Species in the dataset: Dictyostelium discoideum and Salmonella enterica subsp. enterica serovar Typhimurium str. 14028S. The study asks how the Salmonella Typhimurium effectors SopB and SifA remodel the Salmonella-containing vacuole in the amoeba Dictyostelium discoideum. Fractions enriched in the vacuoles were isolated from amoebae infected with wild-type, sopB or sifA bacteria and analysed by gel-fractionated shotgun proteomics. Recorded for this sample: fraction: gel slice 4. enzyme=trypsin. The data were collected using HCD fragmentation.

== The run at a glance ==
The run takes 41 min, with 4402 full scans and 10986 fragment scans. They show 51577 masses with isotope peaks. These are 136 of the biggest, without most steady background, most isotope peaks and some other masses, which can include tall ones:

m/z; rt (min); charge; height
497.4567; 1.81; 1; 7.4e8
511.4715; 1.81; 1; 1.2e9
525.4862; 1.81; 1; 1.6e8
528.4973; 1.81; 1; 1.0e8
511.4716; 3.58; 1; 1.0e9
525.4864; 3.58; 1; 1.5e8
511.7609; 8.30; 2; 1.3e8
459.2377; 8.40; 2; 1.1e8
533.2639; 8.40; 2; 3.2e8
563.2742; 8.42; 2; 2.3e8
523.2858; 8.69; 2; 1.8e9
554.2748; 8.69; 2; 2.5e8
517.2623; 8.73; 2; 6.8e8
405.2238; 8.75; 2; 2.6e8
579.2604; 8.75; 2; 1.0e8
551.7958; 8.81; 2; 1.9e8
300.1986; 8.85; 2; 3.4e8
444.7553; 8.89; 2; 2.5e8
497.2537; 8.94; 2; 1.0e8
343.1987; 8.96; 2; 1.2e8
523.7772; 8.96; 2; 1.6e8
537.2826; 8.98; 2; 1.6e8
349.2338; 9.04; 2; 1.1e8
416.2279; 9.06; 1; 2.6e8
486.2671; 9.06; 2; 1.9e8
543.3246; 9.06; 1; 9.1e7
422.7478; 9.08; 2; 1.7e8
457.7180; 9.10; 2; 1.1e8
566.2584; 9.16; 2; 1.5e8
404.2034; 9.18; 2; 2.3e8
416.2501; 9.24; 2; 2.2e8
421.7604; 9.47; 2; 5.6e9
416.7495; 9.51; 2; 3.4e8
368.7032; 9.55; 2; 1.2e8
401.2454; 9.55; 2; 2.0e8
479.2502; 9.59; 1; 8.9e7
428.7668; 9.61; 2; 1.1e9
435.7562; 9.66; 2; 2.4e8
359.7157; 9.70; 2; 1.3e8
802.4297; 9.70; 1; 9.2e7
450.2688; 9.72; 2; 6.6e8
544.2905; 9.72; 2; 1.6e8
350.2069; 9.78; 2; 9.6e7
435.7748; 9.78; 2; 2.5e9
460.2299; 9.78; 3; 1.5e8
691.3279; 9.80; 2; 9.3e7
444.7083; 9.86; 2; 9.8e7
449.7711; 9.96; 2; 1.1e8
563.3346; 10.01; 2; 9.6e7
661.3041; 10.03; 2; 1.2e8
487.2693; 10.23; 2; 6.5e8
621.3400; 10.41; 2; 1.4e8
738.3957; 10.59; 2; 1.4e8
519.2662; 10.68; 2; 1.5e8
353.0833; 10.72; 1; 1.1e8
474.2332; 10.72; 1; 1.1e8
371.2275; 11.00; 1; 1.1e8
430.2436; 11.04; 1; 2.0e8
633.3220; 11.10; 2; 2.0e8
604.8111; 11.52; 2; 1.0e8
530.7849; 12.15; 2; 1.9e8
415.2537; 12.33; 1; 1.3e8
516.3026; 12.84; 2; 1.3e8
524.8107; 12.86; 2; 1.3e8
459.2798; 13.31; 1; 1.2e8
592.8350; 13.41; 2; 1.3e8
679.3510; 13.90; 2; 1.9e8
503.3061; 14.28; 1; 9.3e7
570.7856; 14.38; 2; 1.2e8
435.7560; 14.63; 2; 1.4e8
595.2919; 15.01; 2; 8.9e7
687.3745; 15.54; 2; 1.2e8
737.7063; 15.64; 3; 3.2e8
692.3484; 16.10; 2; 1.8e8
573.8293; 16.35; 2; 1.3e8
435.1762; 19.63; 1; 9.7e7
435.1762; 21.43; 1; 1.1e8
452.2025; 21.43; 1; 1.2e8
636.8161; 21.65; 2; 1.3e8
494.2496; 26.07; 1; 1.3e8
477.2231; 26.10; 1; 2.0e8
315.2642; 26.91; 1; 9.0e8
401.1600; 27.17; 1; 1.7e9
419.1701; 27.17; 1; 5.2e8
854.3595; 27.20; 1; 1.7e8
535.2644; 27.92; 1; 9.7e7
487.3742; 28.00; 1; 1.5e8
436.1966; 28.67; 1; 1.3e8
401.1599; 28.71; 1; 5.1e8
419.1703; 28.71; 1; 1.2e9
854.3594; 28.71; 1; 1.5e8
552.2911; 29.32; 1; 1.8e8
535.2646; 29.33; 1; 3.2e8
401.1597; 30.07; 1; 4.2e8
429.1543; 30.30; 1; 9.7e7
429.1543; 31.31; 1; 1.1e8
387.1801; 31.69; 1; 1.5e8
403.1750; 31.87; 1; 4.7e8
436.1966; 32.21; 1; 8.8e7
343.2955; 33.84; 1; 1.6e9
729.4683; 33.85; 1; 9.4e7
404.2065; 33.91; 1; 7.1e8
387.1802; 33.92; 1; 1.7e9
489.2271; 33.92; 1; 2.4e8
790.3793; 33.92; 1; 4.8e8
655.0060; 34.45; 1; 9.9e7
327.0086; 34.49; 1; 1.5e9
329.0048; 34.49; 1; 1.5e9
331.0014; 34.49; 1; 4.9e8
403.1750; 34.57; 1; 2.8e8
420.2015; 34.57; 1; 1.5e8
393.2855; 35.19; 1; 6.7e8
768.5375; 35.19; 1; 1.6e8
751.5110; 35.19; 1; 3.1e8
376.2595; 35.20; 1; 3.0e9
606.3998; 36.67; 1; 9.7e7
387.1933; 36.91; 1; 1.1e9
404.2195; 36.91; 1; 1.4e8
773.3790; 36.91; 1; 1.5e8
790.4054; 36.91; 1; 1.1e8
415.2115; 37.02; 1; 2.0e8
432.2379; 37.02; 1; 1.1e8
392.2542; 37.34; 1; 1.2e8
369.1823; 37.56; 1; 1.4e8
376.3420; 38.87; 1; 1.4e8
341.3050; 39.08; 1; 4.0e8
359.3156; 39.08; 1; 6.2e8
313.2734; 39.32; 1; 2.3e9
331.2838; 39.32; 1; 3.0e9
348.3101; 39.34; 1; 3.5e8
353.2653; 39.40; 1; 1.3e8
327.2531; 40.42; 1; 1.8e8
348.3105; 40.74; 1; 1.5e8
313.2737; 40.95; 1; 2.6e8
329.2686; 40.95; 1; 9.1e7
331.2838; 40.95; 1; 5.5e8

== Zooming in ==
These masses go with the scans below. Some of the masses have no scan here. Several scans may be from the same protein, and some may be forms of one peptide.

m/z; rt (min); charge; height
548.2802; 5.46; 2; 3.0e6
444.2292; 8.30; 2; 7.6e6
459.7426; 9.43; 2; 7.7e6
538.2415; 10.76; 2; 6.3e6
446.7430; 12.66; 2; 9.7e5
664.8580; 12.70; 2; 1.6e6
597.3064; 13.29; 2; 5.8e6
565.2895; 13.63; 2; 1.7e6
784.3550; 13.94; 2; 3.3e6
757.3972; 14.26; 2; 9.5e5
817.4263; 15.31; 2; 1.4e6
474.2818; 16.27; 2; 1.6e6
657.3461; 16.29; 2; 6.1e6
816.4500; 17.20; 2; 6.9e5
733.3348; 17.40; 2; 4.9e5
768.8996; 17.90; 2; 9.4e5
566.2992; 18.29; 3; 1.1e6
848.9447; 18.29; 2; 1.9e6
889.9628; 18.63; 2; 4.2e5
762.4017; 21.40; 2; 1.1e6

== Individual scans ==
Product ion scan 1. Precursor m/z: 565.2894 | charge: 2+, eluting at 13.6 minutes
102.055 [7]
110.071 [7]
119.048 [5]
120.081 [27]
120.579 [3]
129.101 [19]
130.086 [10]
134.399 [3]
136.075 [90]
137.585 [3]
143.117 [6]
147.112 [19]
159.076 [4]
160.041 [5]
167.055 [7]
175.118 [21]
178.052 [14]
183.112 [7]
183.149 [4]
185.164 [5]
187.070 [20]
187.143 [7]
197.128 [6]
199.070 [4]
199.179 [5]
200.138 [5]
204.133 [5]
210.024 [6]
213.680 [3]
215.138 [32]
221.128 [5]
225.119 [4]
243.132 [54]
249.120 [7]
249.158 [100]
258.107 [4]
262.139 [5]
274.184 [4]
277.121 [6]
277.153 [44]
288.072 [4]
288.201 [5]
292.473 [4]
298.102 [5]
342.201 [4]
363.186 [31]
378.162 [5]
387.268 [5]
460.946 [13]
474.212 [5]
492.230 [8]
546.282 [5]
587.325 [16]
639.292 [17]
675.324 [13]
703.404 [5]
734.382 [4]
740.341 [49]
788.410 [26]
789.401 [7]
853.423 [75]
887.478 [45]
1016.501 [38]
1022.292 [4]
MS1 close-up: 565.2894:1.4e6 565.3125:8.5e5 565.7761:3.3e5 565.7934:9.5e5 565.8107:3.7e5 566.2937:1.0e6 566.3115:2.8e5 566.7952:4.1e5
Matched peaks:
- Imm-E, 102.06
- Imm-F, 120.08
- y1-18, 129.10
- y1-17, 130.09
- Imm-Y, 136.08
- y1, 147.11
- int(IT-28), 187.14
- int(IT-18), 197.13
- int(IT), 215.14
- int(TF-28), 221.13
- int(TF), 249.12
- a2, 249.16
- y2, 262.14
- b2, 277.15
- y3, 363.19
- int(TFE), 378.16
- y4-18, 474.21
- y4, 492.23
- y5, 639.29
- y6, 740.34
- y7, 853.42
First choice: IYITFETDK - very likely

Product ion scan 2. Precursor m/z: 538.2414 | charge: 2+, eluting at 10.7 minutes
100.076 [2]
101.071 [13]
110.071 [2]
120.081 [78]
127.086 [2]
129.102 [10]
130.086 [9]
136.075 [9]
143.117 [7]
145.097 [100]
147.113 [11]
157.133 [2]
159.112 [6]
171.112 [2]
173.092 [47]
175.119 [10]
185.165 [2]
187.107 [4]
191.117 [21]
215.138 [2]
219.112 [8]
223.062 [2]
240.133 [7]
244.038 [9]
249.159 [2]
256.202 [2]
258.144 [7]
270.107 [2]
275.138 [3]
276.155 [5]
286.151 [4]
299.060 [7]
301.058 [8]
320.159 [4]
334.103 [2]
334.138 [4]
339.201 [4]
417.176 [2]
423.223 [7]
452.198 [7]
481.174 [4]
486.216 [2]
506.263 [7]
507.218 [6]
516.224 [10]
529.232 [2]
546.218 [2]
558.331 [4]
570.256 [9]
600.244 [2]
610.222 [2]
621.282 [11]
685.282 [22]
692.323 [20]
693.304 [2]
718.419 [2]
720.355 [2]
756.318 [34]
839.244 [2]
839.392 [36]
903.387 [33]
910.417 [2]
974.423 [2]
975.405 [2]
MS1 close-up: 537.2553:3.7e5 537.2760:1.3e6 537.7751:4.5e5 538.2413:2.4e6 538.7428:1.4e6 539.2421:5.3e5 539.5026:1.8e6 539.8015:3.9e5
Matched peaks:
- Imm-F, 120.08
- y1-18, 129.10
- y1-17, 130.09
- a2, 145.10
- y1, 147.11
- b2, 173.09
- int(AF-28), 191.12
- int(AF), 219.11
- y2-18, 258.14
- y2, 276.16
- b3, 320.16
- int(ADM(ox)), 334.10
- y5-18^2, 334.14
- y3, 423.22
- y7^2, 452.20
- int(FADM(ox)), 481.17
- p-18^2, 529.23
- y4, 570.26
- y5-64, 621.28
- y5, 685.28
- y6-64, 692.32
- y6, 756.32
- y7-64, 839.39
- y7, 903.39
- y8, 974.42
First choice: TAFADM(ox)FEK - near certain

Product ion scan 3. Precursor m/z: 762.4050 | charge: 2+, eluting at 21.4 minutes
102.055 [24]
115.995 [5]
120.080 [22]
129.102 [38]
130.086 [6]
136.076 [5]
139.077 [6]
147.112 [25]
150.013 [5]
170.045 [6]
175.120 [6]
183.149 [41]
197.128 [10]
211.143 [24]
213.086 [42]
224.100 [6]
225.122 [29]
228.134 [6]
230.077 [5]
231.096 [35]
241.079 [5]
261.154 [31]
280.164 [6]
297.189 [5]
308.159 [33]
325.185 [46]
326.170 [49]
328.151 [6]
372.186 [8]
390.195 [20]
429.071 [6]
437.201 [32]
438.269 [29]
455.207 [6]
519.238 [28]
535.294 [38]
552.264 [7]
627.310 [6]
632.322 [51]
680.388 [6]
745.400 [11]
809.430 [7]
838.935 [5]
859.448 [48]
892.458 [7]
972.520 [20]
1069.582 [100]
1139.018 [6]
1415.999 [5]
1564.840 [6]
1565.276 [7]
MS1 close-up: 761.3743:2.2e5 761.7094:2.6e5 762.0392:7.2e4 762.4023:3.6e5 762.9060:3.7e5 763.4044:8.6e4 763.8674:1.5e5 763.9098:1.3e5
Matched peaks:
- Imm-E, 102.06
- y1-18, 129.10
- y1-17, 130.09
- y1, 147.11
- int(PL-28), 183.15
- a2, 197.13
- int(PL), 211.14
- int(TE-18), 213.09
- b2, 225.12
- int(LN), 228.13
- int(TE), 231.10
- y2, 261.15
- b3-18, 308.16
- int(PLN), 325.19
- b3, 326.17
- y3-18, 372.19
- y3, 390.20
- b4-18, 437.20
- int(PLNI), 438.27
- b4, 455.21
- y4, 519.24
- y9^2, 535.29
- b5, 552.26
- y5, 632.32
- y6, 745.40
- y7, 859.45
- y8, 972.52
- y9, 1069.58
First choice: (pyro)-QLTEPLNILEENK - very likely

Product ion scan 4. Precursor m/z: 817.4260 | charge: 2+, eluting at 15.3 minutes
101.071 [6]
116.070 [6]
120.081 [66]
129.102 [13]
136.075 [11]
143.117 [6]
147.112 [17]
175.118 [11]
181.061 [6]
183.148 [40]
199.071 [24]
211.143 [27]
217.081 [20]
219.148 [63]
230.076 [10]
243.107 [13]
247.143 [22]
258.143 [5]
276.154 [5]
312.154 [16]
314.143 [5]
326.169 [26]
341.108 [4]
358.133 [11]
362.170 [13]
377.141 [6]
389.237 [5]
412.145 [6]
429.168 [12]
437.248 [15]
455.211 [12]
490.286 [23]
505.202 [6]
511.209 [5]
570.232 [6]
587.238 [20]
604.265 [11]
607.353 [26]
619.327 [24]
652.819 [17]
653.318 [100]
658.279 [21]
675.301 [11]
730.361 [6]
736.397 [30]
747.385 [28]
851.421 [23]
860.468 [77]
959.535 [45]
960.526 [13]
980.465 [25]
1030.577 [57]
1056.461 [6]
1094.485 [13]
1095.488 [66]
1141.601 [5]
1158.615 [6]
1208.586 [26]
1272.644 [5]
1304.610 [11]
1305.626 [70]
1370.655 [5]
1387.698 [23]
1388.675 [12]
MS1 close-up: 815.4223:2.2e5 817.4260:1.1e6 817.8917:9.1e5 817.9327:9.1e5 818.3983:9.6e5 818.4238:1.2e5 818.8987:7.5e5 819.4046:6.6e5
Matched peaks:
- Imm-Q, 101.07
- Imm-F, 120.08
- y1-18, 129.10
- y1, 147.11
- a2, 219.15
- int(DN), 230.08
- int(NQ), 243.11
- b2, 247.14
- y2-18, 258.14
- y2, 276.15
- int(NQA), 314.14
- int(DNQ), 358.13
- b3, 362.17
- int(FDN), 377.14
- y3, 389.24
- int(DNQA), 429.17
- y4, 490.29
- int(FDNQ), 505.20
- b5-17, 587.24
- b5, 604.27
- y5, 619.33
- b6-17, 658.28
- b6, 675.30
- y6-17, 730.36
- y6, 747.39
- y7, 860.47
- y8, 959.54
- y9, 1030.58
- y10-17, 1141.60
- y12, 1387.70
First choice: VFDNQAVLQETLEK - near certain

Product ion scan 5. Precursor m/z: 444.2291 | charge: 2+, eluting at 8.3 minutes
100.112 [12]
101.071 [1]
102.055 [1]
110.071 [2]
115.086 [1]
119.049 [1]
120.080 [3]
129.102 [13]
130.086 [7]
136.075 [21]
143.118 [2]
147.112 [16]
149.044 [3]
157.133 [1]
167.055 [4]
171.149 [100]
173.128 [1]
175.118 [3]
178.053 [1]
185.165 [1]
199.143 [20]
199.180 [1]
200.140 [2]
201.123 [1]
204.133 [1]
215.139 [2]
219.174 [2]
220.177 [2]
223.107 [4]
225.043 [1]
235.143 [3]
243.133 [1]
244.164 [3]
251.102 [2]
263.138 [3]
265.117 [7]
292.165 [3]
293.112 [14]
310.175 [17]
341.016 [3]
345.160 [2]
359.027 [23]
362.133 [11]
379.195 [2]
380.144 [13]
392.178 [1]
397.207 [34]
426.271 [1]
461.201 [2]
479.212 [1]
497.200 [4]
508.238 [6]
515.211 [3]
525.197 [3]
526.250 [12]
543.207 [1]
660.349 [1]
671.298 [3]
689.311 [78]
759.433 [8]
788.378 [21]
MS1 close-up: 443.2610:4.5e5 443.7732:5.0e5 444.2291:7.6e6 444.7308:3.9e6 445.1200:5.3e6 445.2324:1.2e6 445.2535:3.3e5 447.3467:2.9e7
Matched peaks:
- Imm-E, 102.06
- y1-18, 129.10
- y1-17, 130.09
- Imm-Y, 136.08
- y1, 147.11
- a2, 171.15
- b2, 199.14
- int(SY-28), 223.11
- int(VY-28), 235.14
- int(SY), 251.10
- int(VY), 263.14
- int(YE-28), 265.12
- y2-18, 292.17
- int(YE), 293.11
- y2, 310.18
- y5^2, 345.16
- int(YES-18), 362.13
- y3-18, 379.20
- int(YES), 380.14
- int(VYE), 392.18
- y3, 397.21
- int(VYES), 479.21
- y4-18, 508.24
- y4, 526.25
- int(YESY), 543.21
- y5-18, 671.30
- y5, 689.31
- y6, 788.38
First choice: VVYESYK - near certain

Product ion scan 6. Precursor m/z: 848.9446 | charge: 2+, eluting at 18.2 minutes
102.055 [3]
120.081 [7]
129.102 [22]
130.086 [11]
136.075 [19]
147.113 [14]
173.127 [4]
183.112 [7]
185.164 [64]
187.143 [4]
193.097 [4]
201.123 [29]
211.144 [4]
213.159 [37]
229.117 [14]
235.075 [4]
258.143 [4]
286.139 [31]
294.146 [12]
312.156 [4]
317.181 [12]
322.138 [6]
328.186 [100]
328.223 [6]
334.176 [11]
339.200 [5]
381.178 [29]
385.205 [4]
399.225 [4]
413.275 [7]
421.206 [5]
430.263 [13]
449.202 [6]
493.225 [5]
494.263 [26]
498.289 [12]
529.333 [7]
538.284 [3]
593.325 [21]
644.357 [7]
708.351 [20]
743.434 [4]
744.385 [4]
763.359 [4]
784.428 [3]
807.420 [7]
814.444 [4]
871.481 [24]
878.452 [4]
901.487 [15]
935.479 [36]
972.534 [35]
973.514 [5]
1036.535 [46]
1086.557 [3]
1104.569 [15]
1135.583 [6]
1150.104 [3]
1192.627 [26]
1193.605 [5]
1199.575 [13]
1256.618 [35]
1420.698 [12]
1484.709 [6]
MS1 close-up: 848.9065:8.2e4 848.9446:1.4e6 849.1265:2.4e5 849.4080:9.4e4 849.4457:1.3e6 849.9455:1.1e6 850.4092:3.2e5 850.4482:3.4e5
Matched peaks:
- y1-18, 129.10
- y1-17, 130.09
- Imm-Y, 136.08
- y1, 147.11
- int(LS-28), 173.13
- int(LS-18), 183.11
- a2, 185.16
- int(LS), 201.12
- b2, 213.16
- int(DL), 229.12
- int(SM(ox)), 235.08
- int(DLG), 286.14
- y2, 294.15
- y3-64, 317.18
- int(GYT), 322.14
- b3, 328.19
- int(LGY), 334.18
- y3, 381.18
- int(VDLG), 385.21
- y4-64, 430.26
- int(DLGY), 449.20
- y4, 494.26
- b5, 498.29
- y5-64, 529.33
- y5, 593.33
- y6-64, 644.36
- y6, 708.35
- b7-18, 744.39
- y7, 807.42
- y9-64, 871.48
- y8, 878.45
- y9, 935.48
- y10-64, 972.53
- y10, 1036.54
- b11-18, 1086.56
- b11, 1104.57
- y11, 1199.58
- y12, 1256.62
- y14, 1484.71
First choice: LVDLGYTGAVDVLSM(ox)K - near certain

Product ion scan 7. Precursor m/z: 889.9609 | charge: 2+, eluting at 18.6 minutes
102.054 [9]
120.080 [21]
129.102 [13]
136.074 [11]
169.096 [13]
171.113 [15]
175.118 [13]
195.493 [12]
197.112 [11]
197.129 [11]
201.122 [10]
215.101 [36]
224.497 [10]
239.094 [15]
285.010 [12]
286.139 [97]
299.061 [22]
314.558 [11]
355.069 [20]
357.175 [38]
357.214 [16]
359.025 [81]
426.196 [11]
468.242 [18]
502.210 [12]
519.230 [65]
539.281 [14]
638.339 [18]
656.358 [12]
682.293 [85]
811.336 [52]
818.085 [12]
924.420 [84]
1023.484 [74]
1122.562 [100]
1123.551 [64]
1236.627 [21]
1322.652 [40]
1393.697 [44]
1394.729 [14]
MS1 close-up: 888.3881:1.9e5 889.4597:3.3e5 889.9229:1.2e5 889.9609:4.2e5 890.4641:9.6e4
Matched peaks:
- Imm-E, 102.05
- Imm-Y, 136.07
- int(AV), 171.11
- y1, 175.12
- int(SI), 201.12
- b2, 215.10
- b3, 286.14
- int(DAVA), 357.18
- y4-17, 502.21
- y4, 519.23
- b7-18, 638.34
- b7, 656.36
- y5, 682.29
- y6, 811.34
- y7, 924.42
- y8, 1023.48
- y9, 1122.56
- y11, 1322.65
- y12, 1393.70
First choice: VDAVASIVVLEYPSC(cam)R as its M+1 isotope - near certain

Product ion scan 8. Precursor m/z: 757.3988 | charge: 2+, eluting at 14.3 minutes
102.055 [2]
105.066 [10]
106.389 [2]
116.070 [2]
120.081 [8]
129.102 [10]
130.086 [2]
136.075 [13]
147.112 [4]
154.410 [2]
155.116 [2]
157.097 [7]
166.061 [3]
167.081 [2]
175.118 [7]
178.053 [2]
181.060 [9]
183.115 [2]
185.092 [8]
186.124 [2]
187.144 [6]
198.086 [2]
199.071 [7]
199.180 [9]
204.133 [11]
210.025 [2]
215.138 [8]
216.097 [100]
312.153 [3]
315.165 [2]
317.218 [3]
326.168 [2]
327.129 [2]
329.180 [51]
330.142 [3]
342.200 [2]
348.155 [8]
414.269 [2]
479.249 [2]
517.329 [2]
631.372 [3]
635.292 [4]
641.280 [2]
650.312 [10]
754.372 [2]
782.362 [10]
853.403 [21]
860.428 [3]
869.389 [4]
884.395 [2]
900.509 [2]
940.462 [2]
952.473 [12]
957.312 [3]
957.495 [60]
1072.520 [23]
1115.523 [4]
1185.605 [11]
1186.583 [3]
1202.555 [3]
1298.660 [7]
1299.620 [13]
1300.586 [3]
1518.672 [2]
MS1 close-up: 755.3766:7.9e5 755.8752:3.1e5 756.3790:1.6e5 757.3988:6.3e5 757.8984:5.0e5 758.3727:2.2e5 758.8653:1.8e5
Matched peaks:
- y1-18, 129.10
- y1-17, 130.09
- y1, 147.11
- y2-18, 186.12
- b2-18, 198.09
- b2-17, 199.07
- y2, 204.13
- b2, 216.10
- b3-17, 312.15
- int(NSL), 315.17
- y3, 317.22
- int(IDP), 326.17
- int(DPN), 327.13
- b3, 329.18
- int(LID), 342.20
- y9^2, 479.25
- y5, 517.33
- y6, 631.37
- int(PNDNSL), 641.28
- y9-17, 940.46
- y9, 957.50
- y10, 1072.52
- y11, 1185.61
First choice: SQLIDPNDNSLLGK - near certain
Looks chimeric with: ITPSYVAFTETER (2+), giving y1 175.12, b2 215.14, y5 635.29, y6 782.36, y7 853.40, y8 952.47, y9 1115.52, y10 1202.56, y11 1299.62

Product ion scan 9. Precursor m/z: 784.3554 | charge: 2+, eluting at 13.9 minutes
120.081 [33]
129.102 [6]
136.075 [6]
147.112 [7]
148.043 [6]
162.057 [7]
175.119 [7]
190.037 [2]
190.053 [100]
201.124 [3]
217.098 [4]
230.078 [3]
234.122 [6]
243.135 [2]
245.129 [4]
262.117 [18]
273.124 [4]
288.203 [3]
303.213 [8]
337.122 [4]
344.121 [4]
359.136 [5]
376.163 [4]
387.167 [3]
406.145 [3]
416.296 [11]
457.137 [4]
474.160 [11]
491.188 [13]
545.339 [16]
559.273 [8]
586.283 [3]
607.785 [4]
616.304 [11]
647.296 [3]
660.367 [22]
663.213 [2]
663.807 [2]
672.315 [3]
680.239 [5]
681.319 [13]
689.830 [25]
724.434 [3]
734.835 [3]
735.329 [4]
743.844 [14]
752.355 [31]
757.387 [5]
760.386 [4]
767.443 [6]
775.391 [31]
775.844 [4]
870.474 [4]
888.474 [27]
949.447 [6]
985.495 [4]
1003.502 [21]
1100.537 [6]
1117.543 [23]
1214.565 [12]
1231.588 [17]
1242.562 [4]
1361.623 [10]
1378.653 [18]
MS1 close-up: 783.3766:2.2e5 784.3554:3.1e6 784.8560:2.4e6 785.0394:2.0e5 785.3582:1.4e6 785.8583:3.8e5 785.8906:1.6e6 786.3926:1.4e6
Matched peaks:
- Imm-F, 120.08
- y1-18, 129.10
- y1, 147.11
- a1, 162.06
- b1, 190.05
- int(ND), 230.08
- int(FN-28), 234.12
- int(EL), 243.14
- int(FN), 262.12
- b2-64, 273.12
- y2, 303.21
- b2, 337.12
- int(NND), 344.12
- int(FNN), 376.16
- b3-64, 387.17
- y3, 416.30
- int(FNND), 491.19
- y4, 545.34
- y9^2, 559.27
- y10-17^2, 607.79
- y10^2, 616.30
- y5, 660.37
- b5-17, 663.21
- b5, 680.24
- y11-17^2, 681.32
- y11^2, 689.83
- p-64^2, 752.36
- y6-18, 757.39
- y6, 775.39
- p-17^2, 775.84
- y7-18, 870.47
- y7, 888.47
- y8-18, 985.50
- y8, 1003.50
- y9, 1117.54
- y10-17, 1214.57
- y10, 1231.59
- y11-17, 1361.62
- y11, 1378.65
First choice: (ac)-M(ox)FNNDIDDELRK - near certain

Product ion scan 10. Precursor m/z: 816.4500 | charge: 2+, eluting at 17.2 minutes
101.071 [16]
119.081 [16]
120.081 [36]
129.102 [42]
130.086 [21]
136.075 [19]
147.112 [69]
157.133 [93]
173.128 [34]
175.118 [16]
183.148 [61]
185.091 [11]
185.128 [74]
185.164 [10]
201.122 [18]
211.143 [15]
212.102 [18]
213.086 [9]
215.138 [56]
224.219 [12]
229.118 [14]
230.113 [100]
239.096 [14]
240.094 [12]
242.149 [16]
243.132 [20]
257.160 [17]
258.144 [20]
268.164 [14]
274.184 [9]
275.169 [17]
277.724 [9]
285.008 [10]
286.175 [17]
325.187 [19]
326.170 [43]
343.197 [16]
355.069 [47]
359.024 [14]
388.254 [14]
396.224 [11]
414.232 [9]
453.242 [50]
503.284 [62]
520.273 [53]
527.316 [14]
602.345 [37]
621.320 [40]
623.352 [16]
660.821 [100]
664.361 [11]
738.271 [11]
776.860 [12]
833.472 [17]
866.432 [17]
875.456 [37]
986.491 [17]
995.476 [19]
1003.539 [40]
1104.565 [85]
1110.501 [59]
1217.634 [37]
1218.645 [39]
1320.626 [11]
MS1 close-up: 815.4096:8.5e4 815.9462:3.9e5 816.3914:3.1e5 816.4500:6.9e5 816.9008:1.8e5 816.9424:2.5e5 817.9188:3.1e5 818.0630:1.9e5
Matched peaks:
- Imm-Q, 101.07
- y1-18, 129.10
- y1-17, 130.09
- y1, 147.11
- a2, 157.13
- b2, 185.13
- y2-18, 257.16
- y2-17, 258.14
- b3-18, 268.16
- y2, 275.17
- b3, 286.18
- int(ITQ-18), 325.19
- int(ITQ), 343.20
- y3, 388.25
- b4-18, 396.22
- b4, 414.23
- y4, 503.28
- b5, 527.32
- y5, 602.35
- y11-18^2, 664.36
- y7, 875.46
- y8-17, 986.49
- y9, 1104.57
- y10, 1217.63
- y10 isotope, 1218.65
First choice: AITQLTQC(cam)IVDLQK as its M+1 isotope - near certain

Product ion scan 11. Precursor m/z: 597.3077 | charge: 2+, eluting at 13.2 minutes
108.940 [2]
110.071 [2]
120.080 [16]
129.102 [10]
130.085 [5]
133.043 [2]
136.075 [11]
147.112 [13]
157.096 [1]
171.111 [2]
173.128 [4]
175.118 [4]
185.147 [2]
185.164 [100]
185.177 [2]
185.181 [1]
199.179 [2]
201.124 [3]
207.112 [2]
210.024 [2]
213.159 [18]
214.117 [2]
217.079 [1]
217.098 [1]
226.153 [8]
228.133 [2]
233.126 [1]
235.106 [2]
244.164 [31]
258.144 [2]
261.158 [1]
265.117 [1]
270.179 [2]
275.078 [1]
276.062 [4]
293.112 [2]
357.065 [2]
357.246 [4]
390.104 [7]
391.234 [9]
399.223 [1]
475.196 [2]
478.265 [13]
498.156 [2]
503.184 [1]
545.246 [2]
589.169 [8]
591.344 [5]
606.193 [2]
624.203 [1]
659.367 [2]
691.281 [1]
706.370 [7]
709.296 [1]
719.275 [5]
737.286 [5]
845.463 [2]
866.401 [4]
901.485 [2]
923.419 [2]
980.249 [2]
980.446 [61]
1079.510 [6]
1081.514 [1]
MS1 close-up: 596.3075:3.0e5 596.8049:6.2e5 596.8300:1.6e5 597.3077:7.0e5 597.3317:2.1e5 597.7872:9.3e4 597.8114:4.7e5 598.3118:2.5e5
Matched peaks:
- Imm-F, 120.08
- y1-18, 129.10
- y1-17, 130.09
- Imm-C(cam), 133.04
- y1, 147.11
- int(VG), 157.10
- int(IS-28), 173.13
- a2, 185.16
- int(IS), 201.12
- int(SF-28), 207.11
- b2, 213.16
- int(VGG), 214.12
- int(SF-18), 217.10
- y2-18, 226.15
- int(SF), 235.11
- y2, 244.16
- b3, 270.18
- int(GGC(cam)), 275.08
- int(C(cam)D), 276.06
- int(GGC(cam)D), 390.10
- y3, 391.23
- y4, 478.27
- y5, 591.34
- y6, 706.37
- y7, 866.40
- y8, 923.42
- y9, 980.45
- y10, 1079.51
First choice: LVGGC(cam)DISFPK as its M+1 isotope - near certain

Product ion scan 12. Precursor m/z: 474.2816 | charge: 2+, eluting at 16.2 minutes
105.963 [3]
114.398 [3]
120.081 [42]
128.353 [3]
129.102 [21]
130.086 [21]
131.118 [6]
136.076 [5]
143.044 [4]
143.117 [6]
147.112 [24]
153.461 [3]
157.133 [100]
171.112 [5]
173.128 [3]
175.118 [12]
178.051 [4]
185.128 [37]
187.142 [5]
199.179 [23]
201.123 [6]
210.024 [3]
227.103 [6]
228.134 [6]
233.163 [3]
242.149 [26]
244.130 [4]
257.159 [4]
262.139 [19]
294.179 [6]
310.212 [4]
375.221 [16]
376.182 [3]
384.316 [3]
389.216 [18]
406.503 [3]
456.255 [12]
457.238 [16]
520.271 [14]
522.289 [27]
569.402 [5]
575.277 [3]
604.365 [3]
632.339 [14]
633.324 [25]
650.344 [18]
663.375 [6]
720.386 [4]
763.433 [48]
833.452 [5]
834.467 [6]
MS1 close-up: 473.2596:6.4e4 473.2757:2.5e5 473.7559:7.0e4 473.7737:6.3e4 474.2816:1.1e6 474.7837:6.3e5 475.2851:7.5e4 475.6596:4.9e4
Matched peaks:
- Imm-F, 120.08
- y1-18, 129.10
- y1-17, 130.09
- y1, 147.11
- a2, 157.13
- b2, 185.13
- int(LQ), 242.15
- y2-18, 244.13
- y2, 262.14
- y3, 375.22
- int(FLD), 376.18
- int(LQF), 389.22
- y4, 522.29
- y5-18, 632.34
- y5-17, 633.32
- y5, 650.34
- y6, 763.43
First choice: ALLQFLDK - near certain

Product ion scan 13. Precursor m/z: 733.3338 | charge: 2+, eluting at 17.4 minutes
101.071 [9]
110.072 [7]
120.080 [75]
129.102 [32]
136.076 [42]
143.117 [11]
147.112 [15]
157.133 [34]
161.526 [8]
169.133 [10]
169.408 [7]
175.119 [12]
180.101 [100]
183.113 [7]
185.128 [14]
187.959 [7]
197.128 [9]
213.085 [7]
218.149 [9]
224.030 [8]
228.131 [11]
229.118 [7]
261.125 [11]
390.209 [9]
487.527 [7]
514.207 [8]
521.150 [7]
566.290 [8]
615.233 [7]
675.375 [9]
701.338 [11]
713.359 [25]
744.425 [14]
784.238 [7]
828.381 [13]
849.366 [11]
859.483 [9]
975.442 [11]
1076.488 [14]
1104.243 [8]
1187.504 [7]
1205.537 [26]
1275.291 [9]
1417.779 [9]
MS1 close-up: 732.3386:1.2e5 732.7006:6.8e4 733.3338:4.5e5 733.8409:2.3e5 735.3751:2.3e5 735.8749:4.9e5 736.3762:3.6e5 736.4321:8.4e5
Matched peaks:
- Imm-F, 120.08
- y1-18, 129.10
- y1, 147.11
- b2-64, 197.13
- y2, 218.15
- b2, 261.13
- y5, 566.29
- p-64^2, 701.34
- y6, 713.36
- y7, 828.38
- y8, 975.44
- y9, 1076.49
- y10, 1205.54
First choice: LM(ox)ETFDFSNFAK - very likely

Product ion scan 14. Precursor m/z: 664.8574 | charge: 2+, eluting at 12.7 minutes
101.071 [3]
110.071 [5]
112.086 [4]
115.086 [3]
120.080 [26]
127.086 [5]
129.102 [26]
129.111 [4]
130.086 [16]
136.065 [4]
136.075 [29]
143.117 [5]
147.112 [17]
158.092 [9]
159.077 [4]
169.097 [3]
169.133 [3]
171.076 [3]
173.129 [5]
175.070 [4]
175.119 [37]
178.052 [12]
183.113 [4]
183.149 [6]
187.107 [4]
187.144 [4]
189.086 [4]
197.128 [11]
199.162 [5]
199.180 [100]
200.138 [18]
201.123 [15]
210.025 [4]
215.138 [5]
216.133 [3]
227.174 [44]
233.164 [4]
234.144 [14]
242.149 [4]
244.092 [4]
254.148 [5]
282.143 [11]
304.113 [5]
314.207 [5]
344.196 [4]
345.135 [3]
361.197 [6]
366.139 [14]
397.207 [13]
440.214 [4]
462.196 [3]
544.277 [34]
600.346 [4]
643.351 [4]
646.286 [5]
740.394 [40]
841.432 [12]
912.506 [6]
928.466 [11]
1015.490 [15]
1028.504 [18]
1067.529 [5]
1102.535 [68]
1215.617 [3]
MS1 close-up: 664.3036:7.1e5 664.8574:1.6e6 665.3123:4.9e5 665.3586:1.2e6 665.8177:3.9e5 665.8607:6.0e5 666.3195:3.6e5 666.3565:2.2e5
Matched peaks:
- Imm-F, 120.08
- y1-18, 129.10
- y1-17, 130.09
- Imm-Y, 136.08
- y1, 147.11
- int(PV-28), 169.13
- int(ST-18), 171.08
- int(LS-28), 173.13
- int(SS), 175.07
- int(LS-18), 183.11
- int(ST), 189.09
- int(PV), 197.13
- a2, 199.18
- int(LS), 201.12
- y2-18, 216.13
- b2, 227.17
- y2, 234.14
- b3, 314.21
- int(PVF), 344.20
- y3, 397.21
- y4, 544.28
- y6, 740.39
- y7, 841.43
- y8, 928.47
- y10, 1102.54
- y11, 1215.62
First choice: ILSSSTPVFYSK - near certain

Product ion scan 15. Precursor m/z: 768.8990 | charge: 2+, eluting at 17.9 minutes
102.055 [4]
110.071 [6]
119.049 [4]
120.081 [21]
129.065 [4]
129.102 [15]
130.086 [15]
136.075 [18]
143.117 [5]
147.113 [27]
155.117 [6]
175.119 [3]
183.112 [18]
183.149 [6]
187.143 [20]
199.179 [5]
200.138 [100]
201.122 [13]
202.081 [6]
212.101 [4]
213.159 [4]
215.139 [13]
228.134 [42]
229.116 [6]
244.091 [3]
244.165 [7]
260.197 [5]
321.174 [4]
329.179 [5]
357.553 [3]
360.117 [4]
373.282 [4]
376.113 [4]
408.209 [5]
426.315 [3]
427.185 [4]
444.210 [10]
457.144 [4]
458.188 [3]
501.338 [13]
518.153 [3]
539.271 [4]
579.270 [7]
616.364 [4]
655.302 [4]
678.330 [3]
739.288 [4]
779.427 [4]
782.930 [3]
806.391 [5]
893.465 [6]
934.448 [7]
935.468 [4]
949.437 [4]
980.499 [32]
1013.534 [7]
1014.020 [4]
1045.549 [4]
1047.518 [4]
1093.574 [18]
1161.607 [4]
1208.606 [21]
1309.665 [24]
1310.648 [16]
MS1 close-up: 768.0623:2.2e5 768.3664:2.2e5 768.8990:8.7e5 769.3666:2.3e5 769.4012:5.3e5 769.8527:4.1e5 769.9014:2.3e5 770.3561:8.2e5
Matched peaks:
- y1-18, 129.10
- y1-17, 130.09
- Imm-Y, 136.08
- y1, 147.11
- int(LS-18), 183.11
- int(LT-28), 187.14
- a2, 200.14
- int(LS), 201.12
- int(SN), 202.08
- int(LT), 215.14
- b2, 228.13
- int(DL), 229.12
- int(DQ), 244.09
- y2, 260.20
- b3, 329.18
- y3, 373.28
- b4-17, 427.19
- b4, 444.21
- y4, 501.34
- y5, 616.36
- y6, 779.43
- y7, 893.47
- y8, 980.50
- y9, 1093.57
- y10, 1208.61
- y11, 1309.67
First choice: NLTDLSNYDQLIK - near certain

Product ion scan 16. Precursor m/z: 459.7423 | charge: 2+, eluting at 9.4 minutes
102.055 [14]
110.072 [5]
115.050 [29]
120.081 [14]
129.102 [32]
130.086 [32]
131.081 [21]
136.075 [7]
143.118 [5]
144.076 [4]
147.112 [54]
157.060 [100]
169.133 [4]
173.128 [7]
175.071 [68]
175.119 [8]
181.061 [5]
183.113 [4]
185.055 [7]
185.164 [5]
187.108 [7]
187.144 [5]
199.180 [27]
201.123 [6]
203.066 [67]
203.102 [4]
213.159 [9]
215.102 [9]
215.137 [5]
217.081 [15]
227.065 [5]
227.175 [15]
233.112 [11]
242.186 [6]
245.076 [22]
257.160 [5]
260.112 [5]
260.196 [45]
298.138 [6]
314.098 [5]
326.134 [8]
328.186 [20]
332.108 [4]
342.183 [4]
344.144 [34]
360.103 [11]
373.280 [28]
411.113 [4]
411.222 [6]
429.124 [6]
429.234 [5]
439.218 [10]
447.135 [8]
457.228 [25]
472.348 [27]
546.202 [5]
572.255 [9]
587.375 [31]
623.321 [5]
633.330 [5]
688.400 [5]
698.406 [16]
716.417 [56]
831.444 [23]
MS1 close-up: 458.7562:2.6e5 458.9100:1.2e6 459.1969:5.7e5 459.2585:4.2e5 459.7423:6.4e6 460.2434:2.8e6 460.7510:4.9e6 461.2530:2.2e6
Matched peaks:
- Imm-E, 102.06
- y1-18, 129.10
- y1-17, 130.09
- y1, 147.11
- a2, 175.07
- b2-18, 185.06
- int(VL-28), 185.16
- int(DV-28), 187.11
- int(LI-28), 199.18
- b2, 203.07
- int(VL), 213.16
- int(DV), 215.10
- int(DE-28), 217.08
- int(DE-18), 227.07
- int(LI), 227.18
- y2-18, 242.19
- int(DE), 245.08
- y2, 260.20
- b3-18, 314.10
- int(EDV-18), 326.13
- int(DVL), 328.19
- b3, 332.11
- int(EDV), 344.14
- int(DED), 360.10
- y3, 373.28
- b4-18, 429.12
- b4, 447.14
- int(EDVL), 457.23
- y4, 472.35
- b5, 546.20
- y5, 587.38
- y6-18, 698.41
- y6, 716.42
- y7, 831.44
First choice: SDEDVLIK - near certain

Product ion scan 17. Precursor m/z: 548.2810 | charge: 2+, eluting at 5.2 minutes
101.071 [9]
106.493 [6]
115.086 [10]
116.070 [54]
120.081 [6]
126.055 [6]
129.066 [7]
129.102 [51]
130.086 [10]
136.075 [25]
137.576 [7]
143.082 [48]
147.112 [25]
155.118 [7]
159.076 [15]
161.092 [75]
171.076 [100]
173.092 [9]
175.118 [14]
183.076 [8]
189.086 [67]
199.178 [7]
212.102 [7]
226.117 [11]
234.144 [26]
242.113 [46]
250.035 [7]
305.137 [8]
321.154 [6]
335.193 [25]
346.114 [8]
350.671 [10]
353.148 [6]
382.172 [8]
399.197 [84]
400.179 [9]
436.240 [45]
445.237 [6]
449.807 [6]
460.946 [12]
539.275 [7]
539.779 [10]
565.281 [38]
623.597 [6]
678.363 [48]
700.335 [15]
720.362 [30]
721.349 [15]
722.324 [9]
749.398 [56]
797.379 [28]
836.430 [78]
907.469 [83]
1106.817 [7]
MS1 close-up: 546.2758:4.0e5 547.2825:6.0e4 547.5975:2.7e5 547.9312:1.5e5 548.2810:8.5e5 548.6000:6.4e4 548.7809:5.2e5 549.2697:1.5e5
Matched peaks:
- y1-18, 129.10
- y1-17, 130.09
- y1, 147.11
- int(AS), 159.08
- a2, 161.09
- b2-18, 171.08
- int(TA), 173.09
- b2, 189.09
- y2, 234.14
- b3-18, 242.11
- y3, 335.19
- b5-18, 400.18
- y4, 436.24
- y9-18^2, 445.24
- p-18^2, 539.28
- y5, 565.28
- y6, 678.36
- y7, 749.40
- y8, 836.43
- y9, 907.47
First choice: STASALETTSK - near certain

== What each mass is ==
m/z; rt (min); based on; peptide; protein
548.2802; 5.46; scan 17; STASALETTSK; Ribosomal protein L1 family protein (Q55G29)
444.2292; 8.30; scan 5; VVYESYK; Endonuclease V (Q75K22)
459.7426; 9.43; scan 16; SDEDVLIK; Endonuclease V (Q75K22)
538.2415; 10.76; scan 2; TAFADM(ox)FEK; Endonuclease V (Q75K22)
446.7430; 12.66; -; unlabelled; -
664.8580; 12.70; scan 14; ILSSSTPVFYSK; Uncharacterized protein (B0G183)
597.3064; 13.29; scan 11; LVGGC(cam)DISFPK as its M+1 isotope; Endonuclease V (Q75K22)
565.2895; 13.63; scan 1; IYITFETDK; Ribosomal protein L1 family protein (Q55G29)
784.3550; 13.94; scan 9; (ac)-M(ox)FNNDIDDELRK; Endonuclease V (Q75K22)
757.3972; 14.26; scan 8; SQLIDPNDNSLLGK; Mitofilin (Q55BP9)
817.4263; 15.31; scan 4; VFDNQAVLQETLEK; Mitofilin (Q55BP9)
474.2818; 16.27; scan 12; ALLQFLDK; Calcium-transporting ATPase (Q54PE8)
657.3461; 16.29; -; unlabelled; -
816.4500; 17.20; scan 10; AITQLTQC(cam)IVDLQK as its M+1 isotope; Mitofilin (Q55BP9)
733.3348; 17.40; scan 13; LM(ox)ETFDFSNFAK; Uncharacterized protein (B0G183)
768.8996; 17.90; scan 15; NLTDLSNYDQLIK; Mitofilin (Q55BP9)
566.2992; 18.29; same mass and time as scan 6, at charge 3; LVDLGYTGAVDVLSM(ox)K; Ribosomal protein L1 family protein (Q55G29)
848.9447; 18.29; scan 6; LVDLGYTGAVDVLSM(ox)K; Ribosomal protein L1 family protein (Q55G29)
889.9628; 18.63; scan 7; VDAVASIVVLEYPSC(cam)R as its M+1 isotope; Endonuclease V (Q75K22)
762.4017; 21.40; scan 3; (pyro)-QLTEPLNILEENK; Ribosomal protein L1 family protein (Q55G29)

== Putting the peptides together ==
- Scans 1, 3, 6 and 17: 4 peptides of Ribosomal protein L1 family protein (DDB_G0267850, Q55G29). These scans cover residues 9-19, 52-64, 66-74 and 118-133 of its 618 residues.
- Scans 2, 5, 7, 9, 11 and 16: 6 peptides of Endonuclease V (DDB_G0275469, Q75K22). These scans cover residues 1-12, 213-221, 224-231, 324-334 and 338-360 of its 538 residues.
- Scans 4, 8, 10 and 15: 4 peptides of Mitofilin (DDB_G0270412, Q55BP9). These scans cover residues 418-431, 456-469, 492-504 and 539-552 of its 660 residues.
- Scans 13 and 14: 2 peptides of Uncharacterized protein (DDB_G0295475, B0G183). These scans cover residues 68-79 and 239-250 of its 569 residues.